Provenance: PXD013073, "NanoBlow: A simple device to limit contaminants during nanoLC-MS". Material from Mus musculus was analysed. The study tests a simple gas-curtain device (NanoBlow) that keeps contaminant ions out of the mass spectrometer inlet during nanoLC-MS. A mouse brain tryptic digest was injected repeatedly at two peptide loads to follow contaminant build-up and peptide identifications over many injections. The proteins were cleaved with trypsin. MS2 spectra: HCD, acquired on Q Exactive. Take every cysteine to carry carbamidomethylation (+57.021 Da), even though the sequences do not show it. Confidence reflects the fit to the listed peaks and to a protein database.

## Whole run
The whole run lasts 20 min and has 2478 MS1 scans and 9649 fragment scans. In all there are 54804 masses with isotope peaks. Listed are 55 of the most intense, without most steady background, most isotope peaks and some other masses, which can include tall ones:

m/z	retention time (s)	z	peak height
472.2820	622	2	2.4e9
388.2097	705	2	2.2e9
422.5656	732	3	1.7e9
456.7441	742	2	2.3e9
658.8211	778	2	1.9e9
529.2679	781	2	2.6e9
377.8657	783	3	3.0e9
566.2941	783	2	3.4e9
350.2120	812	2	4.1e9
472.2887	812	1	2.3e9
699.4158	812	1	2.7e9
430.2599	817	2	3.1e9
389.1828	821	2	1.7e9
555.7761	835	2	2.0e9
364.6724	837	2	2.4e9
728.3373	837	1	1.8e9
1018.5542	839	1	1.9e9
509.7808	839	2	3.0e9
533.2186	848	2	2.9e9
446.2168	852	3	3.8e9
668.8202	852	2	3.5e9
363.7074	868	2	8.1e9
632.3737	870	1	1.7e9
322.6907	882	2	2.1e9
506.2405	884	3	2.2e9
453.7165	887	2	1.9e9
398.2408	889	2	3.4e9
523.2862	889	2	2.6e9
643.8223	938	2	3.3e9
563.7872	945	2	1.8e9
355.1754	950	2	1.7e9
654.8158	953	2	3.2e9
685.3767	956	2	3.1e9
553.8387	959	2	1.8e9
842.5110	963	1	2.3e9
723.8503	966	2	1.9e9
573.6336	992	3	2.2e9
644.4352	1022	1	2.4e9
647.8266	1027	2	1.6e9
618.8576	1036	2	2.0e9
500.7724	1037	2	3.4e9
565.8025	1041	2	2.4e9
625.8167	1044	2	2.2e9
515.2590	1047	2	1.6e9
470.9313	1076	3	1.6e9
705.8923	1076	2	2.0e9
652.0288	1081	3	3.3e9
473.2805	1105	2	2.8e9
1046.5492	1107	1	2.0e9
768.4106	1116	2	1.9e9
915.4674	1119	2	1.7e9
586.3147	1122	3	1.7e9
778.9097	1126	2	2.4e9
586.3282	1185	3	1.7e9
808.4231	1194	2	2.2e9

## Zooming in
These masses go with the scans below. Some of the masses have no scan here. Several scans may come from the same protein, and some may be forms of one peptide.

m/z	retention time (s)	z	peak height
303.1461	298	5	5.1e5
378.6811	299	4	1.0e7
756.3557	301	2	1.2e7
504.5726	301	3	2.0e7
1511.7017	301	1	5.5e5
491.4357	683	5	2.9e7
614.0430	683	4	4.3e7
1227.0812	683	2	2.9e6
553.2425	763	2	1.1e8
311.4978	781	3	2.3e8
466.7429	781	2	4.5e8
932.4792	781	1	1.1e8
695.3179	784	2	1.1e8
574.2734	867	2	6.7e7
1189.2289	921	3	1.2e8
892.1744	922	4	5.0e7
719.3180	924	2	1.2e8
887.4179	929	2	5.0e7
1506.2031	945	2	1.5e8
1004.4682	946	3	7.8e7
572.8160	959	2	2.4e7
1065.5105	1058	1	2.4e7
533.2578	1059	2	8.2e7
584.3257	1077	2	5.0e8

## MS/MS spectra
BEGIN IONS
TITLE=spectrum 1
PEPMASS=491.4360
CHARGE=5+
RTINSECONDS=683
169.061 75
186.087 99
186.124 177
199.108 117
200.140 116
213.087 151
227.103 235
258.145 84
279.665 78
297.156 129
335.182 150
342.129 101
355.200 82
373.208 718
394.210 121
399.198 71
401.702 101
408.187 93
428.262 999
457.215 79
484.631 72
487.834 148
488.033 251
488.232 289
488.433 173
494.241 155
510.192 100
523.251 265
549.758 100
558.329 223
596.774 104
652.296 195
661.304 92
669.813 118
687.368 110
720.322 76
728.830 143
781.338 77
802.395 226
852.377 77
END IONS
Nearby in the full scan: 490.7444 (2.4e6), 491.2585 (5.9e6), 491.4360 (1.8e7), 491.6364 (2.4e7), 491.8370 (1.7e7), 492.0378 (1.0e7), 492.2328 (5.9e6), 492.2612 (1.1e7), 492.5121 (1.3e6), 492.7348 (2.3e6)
Top hit: QGKPEEEAKPDEQGQDEGKPEK
Match probability: 90%
Not ruled out: none
Source protein: Transcription elongation factor A protein-like 3 (Tceal3, Q8R0A5)
Ion assignments: 373.208 y3, 488.232 precursor-17(5+) isotope, 523.251 b5-17, 488.033 precursor-17(5+), 227.103 internal PE, 802.395 y7, 558.329 y5, 652.296 b6-17, 186.124 internal GK, 488.433 precursor-17(5+) 2nd isotope, 494.241 y9(2+), 213.087 internal PD, 335.182 y6-18(2+), 487.834 precursor-18(5+), 728.830 y13(2+), 297.156 b3-17, 394.210 b4-17, 669.813 b12(2+), 199.108 internal PE-28, 200.140 internal AK, 687.368 y6, 596.774 b11-17(2+), 401.702 y7(2+), 342.129 internal PDE, 549.758 y10-17(2+), 186.087 b2, 661.304 b12-17(2+), 258.145 y2-18, 355.200 y3-18, 457.215 y8-17(2+), 279.665 y5(2+), 852.377 b8-17, 781.338 b7-17, 720.322 y13-17(2+), 169.061 b2-17

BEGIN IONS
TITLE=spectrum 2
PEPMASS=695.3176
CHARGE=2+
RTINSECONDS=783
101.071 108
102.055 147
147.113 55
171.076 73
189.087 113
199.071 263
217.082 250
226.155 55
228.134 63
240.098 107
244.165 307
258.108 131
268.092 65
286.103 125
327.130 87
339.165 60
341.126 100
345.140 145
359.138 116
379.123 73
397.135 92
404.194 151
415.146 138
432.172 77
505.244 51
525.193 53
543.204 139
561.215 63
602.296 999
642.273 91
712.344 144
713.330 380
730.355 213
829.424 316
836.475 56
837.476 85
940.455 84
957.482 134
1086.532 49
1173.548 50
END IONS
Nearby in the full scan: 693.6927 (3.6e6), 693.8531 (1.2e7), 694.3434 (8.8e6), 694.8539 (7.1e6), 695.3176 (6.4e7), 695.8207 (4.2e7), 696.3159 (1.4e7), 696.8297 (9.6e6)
Top hit: ESSEQVQPTCPK
Match probability: 90%
Not ruled out: none
Source protein: Tetraspanin-2 (Tspan2, Q922J6)
Ion assignments: 602.296 y5, 713.330 y6-17, 829.424 y7, 244.165 y2, 199.071 b2-18, 217.082 b2, 730.355 y6, 404.194 y3, 102.055 a1, 345.140 internal SEQ, 712.344 y6-18, 543.204 b5-18, 415.146 b4-18, 957.482 y8, 258.108 internal EQ, 286.103 b3-18, 359.138 internal PTC, 189.087 a2, 101.071 immonium Q, 240.098 internal EQ-18, 341.126 internal PTC-18, 642.273 b6-18, 327.130 internal SEQ-18, 940.455 y8-17, 432.172 internal SSEQ, 561.215 b5, 228.134 internal QV, 226.155 y2-18, 147.113 y1, 505.244 y4, 1173.548 y10, 1086.532 y9

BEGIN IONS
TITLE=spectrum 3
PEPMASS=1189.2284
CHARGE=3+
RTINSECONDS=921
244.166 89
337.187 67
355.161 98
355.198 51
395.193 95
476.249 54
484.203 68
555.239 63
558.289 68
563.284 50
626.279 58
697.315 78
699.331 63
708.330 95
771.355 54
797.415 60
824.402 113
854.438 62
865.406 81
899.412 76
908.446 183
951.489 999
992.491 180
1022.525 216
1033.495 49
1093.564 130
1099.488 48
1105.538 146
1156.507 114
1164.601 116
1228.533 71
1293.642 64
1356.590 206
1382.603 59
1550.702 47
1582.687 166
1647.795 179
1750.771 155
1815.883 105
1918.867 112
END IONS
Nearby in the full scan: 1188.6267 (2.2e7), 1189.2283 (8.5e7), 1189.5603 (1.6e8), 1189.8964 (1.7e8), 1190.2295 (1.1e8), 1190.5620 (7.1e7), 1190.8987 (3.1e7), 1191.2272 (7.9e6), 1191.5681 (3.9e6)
Top hit: AEPEKSEGAAEEQPEPAPAPEQEAAAPGPAAGGEAPK
Match probability: 90%
Not ruled out: none
Source protein: Brain acid soluble protein 1 (Basp1, Q91XV3)
Ion assignments: 951.489 y11, 1022.525 y12, 1356.590 b13, 908.446 y20(2+), 992.491 y22(2+), 1647.795 y18, 1582.687 b15, 1750.771 b17, 1105.538 y24(2+), 1093.564 y13, 1164.601 y14, 824.402 y18(2+), 1918.867 b19, 1815.883 y20, 355.161 internal EQP, 395.193 internal PEPA, 244.166 y2, 899.412 b9, 1228.533 b12, 558.289 y6, 484.203 internal EEQP, 337.187 internal PAPA, 1293.642 y15, 555.239 internal PEQEA, 854.438 y10, 797.415 y9, 626.279 internal PEQEAA, 476.249 y11(2+), 771.355 b7, 355.198 internal PEK, 563.284 internal PEPAPA, 1099.488 b11

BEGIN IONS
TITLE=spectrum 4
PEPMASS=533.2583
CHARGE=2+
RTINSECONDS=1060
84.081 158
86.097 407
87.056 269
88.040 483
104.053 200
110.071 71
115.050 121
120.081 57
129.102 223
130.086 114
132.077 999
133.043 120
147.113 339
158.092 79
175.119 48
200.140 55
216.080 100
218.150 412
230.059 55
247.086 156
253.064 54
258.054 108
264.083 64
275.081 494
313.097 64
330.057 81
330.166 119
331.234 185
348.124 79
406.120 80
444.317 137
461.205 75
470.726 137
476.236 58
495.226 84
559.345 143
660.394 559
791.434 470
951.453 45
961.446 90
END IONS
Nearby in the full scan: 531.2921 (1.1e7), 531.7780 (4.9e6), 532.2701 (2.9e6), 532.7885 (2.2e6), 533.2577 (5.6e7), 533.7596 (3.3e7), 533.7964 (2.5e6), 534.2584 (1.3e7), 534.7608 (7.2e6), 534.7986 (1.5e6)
Top hit: NCMTDLLAK
Match probability: 99%
Not ruled out: none
Source protein: Receptor expression-enhancing protein 5 (Reep5, Q60870)
Ion assignments: 660.394 y6, 275.081 b2, 88.040 immonium D, 791.434 y7, 218.150 y2, 86.097 immonium L/I, 147.113 y1, 87.056 a1, 129.102 y1-18, 104.053 immonium M, 331.234 y3, 84.081 immonium K-17, 247.086 a2, 559.345 y5, 444.317 y4, 133.043 immonium C(cam), 330.166 internal TDL, 130.086 y1-17, 258.054 b2-17, 406.120 b3, 348.124 internal MTD, 461.205 internal MTDL, 476.236 y8(2+), 200.140 y2-18

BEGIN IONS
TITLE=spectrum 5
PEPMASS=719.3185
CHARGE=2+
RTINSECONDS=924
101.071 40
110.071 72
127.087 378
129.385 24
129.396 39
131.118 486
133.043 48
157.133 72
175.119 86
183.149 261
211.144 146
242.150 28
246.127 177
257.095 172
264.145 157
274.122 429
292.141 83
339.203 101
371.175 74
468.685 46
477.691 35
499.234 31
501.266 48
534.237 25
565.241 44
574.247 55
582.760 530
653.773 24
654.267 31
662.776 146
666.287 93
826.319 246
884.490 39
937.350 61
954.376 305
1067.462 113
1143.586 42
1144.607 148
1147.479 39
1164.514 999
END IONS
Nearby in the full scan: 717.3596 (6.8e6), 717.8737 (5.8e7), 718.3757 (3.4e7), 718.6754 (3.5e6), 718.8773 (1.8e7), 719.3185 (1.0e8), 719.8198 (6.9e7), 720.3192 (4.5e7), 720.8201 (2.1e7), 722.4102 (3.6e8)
Top hit: ICPLQCTCTER
Match probability: 99%
Not ruled out: none
Source protein: Oligodendrocyte-myelin glycoprotein (Omg, Q63912)
Ion assignments: 1164.514 y9, 582.760 y9(2+), 274.122 b2, 954.376 y7, 183.149 internal PL-28, 826.319 y6, 246.127 a2, 662.776 y10(2+), 211.144 internal PL, 1067.462 y8, 339.203 internal PLQ, 666.287 y5, 175.119 y1, 371.175 b3, 937.350 y7-17, 574.247 y9-17(2+), 133.043 immonium C(cam), 468.685 y7-18(2+), 565.241 y4, 101.071 immonium Q, 1147.479 y9-17, 477.691 y7(2+), 499.234 internal CPLQ, 654.267 y10-17(2+), 242.150 internal LQ, 534.237 y8(2+), 653.773 y10-18(2+)

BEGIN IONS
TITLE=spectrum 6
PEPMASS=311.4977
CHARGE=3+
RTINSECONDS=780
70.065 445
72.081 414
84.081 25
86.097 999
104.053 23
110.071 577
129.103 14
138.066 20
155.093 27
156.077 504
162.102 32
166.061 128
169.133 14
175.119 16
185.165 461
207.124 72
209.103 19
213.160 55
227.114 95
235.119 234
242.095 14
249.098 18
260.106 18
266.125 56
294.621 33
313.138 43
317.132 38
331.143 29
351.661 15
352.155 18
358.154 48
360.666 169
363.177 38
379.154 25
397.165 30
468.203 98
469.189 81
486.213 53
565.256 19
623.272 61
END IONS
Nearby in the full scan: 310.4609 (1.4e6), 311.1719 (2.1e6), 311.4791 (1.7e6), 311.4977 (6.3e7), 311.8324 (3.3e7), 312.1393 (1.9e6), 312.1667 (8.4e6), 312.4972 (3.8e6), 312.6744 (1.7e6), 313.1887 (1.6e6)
Top hit: LVPHQMAH
Match probability: 99%
Not ruled out: none
Source protein: Cytochrome c oxidase subunit 5B, mitochondrial (Cox5b, P19536)
Ion assignments: 86.097 immonium L/I, 110.071 immonium H, 156.077 y1, 185.165 a2, 70.065 immonium P, 72.081 immonium V, 235.119 internal PH, 360.666 y6(2+), 468.203 y4-18, 227.114 y2, 469.189 y4-17, 207.124 internal PH-28, 623.272 y5, 266.125 internal HQ, 213.160 b2, 486.213 y4, 358.154 y3, 363.177 internal PHQ, 397.165 internal HQM, 331.143 internal QMA, 104.053 immonium M, 138.066 y1-18, 565.256 internal PHQMA, 209.103 y2-18, 260.106 internal QM, 352.155 y6-17(2+)

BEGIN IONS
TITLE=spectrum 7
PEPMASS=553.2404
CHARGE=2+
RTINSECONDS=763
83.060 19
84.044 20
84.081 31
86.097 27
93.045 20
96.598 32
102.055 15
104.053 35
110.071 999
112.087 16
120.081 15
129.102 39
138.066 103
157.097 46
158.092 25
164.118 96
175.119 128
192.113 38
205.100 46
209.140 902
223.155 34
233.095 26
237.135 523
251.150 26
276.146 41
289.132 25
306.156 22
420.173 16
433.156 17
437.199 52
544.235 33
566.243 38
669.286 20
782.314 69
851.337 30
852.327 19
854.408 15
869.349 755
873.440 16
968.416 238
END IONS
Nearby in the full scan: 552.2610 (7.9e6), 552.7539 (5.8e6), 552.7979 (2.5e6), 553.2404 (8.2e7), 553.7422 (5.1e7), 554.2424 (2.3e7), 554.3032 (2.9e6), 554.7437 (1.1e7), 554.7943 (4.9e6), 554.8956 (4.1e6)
Top hit: HVSSEEMMR
Match probability: 90%
Not ruled out: none
Source protein: Transcription elongation factor A protein-like 3 (Tceal3, Q8R0A5) (or a close relative)
Ion assignments: 110.071 immonium H, 209.140 a2, 869.349 y7, 237.135 b2, 968.416 y8, 175.119 y1, 782.314 y6, 437.199 y3, 566.243 y4, 104.053 immonium M, 544.235 precursor-18(2+), 851.337 y7-18, 289.132 y2-17, 158.092 y1-17, 306.156 y2, 84.044 immonium E-18, 669.286 b6, 852.327 y7-17, 433.156 internal SSEE, 112.087 immonium R-17, 420.173 y3-17, 102.055 immonium E

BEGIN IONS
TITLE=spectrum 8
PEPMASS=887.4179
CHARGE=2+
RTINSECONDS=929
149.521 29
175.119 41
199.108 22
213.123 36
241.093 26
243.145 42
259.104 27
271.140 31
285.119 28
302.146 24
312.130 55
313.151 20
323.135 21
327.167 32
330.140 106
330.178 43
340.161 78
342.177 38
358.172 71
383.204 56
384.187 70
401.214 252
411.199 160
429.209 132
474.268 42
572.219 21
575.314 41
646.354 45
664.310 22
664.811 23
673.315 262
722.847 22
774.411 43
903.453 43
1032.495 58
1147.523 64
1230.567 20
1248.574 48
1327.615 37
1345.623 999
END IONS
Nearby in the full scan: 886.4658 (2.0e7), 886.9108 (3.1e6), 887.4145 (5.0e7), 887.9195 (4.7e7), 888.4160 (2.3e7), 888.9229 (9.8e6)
Top hit: ASGGGVPTDEEQATGLER
Match probability: 99%
Not ruled out: none
Source protein: Cytochrome c oxidase subunit 5B, mitochondrial (Cox5b, P19536)
Ion assignments: 1345.623 y12, 673.315 y12(2+), 401.214 a6, 411.199 b6-18, 429.209 b6, 330.140 b5, 358.172 internal QATG, 1147.523 y10, 1032.495 y9, 312.130 b5-18, 1248.574 y11, 646.354 y6, 774.411 y7, 903.453 y8, 474.268 y4, 575.314 y5, 175.119 y1, 1327.615 y12-18, 271.140 internal GGGV, 259.104 internal SGGG, 302.146 a5, 664.811 y12-18(2+) isotope, 199.108 internal PT, 664.310 y12-18(2+), 722.847 y13(2+), 572.219 internal PTDEE, 1230.567 y11-18

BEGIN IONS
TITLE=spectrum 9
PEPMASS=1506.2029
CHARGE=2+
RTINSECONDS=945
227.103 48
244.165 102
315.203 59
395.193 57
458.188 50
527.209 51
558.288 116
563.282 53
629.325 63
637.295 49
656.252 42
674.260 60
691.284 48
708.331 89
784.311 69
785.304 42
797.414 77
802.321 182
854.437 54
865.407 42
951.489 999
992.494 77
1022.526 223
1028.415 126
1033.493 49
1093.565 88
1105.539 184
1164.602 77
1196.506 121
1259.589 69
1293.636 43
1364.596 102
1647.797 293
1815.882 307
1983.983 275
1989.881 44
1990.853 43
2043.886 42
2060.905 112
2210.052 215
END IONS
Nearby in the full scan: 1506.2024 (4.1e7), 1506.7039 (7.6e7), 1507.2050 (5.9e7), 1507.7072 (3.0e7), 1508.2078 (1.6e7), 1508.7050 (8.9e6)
Relative to scan 3, the neutral mass is about 554.27 Da lighter. Recurring here: scan 3's y12, y13, y14, y15, y18, y20, y22(2+) and y24(2+). Shifted by that mass: that scan's b12 to 674.260 (b7 here), b13 to 802.321 (b8 here), b15 to 1028.415 (b10 here), b17 to 1196.506 (b12 here), b19 to 1364.596 (b14 here).
Top hit: SEGAAEEQPEPAPAPEQEAAAPGPAAGGEAPK
Match probability: 99%
Not ruled out: none
Source protein: Brain acid soluble protein 1 (Basp1, Q91XV3)
Ion assignments: 951.489 y11, 1815.882 y20, 1647.797 y18, 1983.983 y22, 1022.526 y12, 1105.539 y24(2+), 802.321 b8, 1028.415 b10, 1196.506 b12, 558.288 y6, 2060.905 b21, 244.165 y2, 1364.596 b14, 1093.565 y13, 1164.602 y14, 992.494 y22(2+), 797.414 y9, 784.311 b8-18, 629.325 y7, 674.260 b7, 315.203 y3, 395.193 internal PEPA, 854.437 y10, 563.282 internal PEPAPA, 527.209 b6-18, 458.188 internal AEEQ, 227.103 internal PE, 1989.881 b20, 1293.636 y15, 656.252 b7-18, 2043.886 b21-17

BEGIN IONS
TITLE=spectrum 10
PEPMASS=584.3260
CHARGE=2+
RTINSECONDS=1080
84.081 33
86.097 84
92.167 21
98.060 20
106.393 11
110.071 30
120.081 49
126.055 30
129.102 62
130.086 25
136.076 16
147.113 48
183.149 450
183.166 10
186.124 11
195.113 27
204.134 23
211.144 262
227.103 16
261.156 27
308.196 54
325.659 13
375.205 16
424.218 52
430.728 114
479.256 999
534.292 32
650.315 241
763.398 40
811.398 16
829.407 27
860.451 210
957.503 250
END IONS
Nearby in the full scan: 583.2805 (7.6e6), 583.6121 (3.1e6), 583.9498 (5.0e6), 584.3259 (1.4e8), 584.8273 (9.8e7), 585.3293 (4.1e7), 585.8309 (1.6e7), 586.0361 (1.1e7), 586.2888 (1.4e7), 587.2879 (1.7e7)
Top hit: not identified

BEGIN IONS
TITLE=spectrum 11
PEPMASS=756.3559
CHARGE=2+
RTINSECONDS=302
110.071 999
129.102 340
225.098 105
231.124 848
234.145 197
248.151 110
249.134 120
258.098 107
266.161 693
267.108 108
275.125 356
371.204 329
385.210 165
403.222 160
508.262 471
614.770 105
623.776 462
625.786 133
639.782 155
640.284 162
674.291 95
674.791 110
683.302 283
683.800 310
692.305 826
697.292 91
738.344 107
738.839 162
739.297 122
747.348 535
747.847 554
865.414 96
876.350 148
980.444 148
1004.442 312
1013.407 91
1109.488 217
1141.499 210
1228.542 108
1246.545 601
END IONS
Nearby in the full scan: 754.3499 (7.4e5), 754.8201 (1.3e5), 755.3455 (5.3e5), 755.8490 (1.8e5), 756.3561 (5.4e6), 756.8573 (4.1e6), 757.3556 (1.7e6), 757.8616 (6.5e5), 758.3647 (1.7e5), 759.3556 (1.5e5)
Top hit: KHHEDEIDHHSK
Match probability: 99%
Not ruled out: none
Source protein: ATPase inhibitor, mitochondrial (Atp5if1, O35143)
Ion assignments: 110.071 immonium H, 692.305 y11(2+), 266.161 b2, 1246.545 y10, 747.847 precursor-18(2+) isotope, 747.348 precursor-18(2+), 508.262 y4, 623.776 y10(2+), 275.125 internal HH, 129.102 y1-18, 371.204 y3, 1004.442 b8, 683.800 b11(2+) isotope, 683.302 b11(2+), 1109.488 y9, 1141.499 b9, 234.145 y2, 385.210 b3-18, 640.284 b10(2+) isotope, 403.222 b3, 639.782 b10(2+), 980.444 y8, 249.134 b2-17, 674.791 b11-17(2+), 248.151 b2-18, 267.108 internal HE, 1228.542 y10-18, 225.098 internal HS, 614.770 y10-18(2+), 865.414 y7, 674.291 b11-18(2+)

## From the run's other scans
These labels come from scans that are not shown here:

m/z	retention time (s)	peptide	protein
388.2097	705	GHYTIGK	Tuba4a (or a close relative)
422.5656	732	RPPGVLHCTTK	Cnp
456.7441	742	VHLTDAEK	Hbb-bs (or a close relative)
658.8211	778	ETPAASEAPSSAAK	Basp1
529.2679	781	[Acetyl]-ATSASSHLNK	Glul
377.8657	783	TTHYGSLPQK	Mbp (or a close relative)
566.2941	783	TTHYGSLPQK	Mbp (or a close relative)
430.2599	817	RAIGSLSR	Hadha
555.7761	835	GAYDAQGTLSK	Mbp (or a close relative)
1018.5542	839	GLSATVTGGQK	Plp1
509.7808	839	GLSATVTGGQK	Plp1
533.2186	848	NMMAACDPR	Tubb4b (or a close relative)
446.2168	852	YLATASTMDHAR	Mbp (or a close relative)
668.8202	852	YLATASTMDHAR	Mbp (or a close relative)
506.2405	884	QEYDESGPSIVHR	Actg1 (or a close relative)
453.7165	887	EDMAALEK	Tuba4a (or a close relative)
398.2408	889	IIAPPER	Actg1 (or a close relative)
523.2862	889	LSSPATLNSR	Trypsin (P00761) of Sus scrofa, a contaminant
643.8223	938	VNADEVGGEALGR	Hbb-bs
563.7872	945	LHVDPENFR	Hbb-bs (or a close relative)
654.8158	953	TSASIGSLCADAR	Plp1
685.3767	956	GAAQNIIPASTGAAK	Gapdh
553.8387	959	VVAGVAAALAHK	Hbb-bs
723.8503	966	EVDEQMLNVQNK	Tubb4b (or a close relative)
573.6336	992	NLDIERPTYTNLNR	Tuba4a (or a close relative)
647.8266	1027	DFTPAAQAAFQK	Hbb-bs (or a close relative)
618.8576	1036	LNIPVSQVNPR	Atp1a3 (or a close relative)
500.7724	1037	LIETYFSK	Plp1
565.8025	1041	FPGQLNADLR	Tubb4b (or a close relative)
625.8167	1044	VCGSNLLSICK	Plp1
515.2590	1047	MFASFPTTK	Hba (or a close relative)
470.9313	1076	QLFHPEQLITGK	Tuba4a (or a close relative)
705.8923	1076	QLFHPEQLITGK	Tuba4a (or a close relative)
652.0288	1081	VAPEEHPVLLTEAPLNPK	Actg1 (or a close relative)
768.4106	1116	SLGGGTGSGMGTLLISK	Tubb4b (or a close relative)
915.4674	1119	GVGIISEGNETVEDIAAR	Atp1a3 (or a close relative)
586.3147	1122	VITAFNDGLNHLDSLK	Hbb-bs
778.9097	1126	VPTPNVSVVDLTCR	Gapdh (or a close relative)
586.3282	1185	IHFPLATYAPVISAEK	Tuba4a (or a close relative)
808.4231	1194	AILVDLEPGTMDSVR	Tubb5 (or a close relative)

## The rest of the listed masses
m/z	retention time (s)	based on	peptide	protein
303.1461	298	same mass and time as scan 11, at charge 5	KHHEDEIDHHSK	Atp5if1
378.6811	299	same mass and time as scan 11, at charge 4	KHHEDEIDHHSK	Atp5if1
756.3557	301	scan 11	KHHEDEIDHHSK	Atp5if1
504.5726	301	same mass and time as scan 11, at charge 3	KHHEDEIDHHSK	Atp5if1
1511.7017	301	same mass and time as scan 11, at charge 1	KHHEDEIDHHSK	Atp5if1
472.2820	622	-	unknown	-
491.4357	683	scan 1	QGKPEEEAKPDEQGQDEGKPEK	Tceal3
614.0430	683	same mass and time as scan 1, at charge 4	QGKPEEEAKPDEQGQDEGKPEK	Tceal3
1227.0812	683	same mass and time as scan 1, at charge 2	QGKPEEEAKPDEQGQDEGKPEK	Tceal3
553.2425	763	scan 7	HVSSEEMMR	Tceal3 (or a close relative)
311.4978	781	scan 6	LVPHQMAH	Cox5b
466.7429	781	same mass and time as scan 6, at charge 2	LVPHQMAH	Cox5b
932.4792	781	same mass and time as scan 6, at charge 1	LVPHQMAH	Cox5b
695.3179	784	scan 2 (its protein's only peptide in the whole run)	ESSEQVQPTCPK	Tspan2 (rests on one peptide)
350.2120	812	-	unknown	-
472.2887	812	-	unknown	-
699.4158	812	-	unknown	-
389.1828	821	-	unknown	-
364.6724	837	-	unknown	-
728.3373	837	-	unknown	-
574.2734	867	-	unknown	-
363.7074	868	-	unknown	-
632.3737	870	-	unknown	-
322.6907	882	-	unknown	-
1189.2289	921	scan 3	AEPEKSEGAAEEQPEPAPAPEQEAAAPGPAAGGEAPK	Basp1
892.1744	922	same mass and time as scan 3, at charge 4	AEPEKSEGAAEEQPEPAPAPEQEAAAPGPAAGGEAPK	Basp1
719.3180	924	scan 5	ICPLQCTCTER	Omg
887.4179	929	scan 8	ASGGGVPTDEEQATGLER	Cox5b
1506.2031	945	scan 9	SEGAAEEQPEPAPAPEQEAAAPGPAAGGEAPK	Basp1
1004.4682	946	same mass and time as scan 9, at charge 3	SEGAAEEQPEPAPAPEQEAAAPGPAAGGEAPK	Basp1
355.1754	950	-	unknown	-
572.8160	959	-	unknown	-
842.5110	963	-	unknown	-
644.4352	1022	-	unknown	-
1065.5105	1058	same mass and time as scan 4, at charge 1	NCMTDLLAK	Reep5
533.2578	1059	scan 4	NCMTDLLAK	Reep5
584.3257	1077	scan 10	unknown	-
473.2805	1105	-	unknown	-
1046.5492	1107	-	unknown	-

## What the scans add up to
- Scans 1 and 7: 2 peptides of Transcription elongation factor A protein-like 3 (Tceal3, Q8R0A5). These scans cover residues 46-67 and 132-140 of its 200 residues. 1 of the peptides could also come from a close relative.
- Scans 3 and 9: 2 peptides of Brain acid soluble protein 1 (Basp1, Q91XV3). These scans cover residues 87-123 of its 226 residues.
- Scans 6 and 8: 2 peptides of Cytochrome c oxidase subunit 5B, mitochondrial (Cox5b, P19536). These scans cover residues 31-48 and 121-128 of its 128 residues.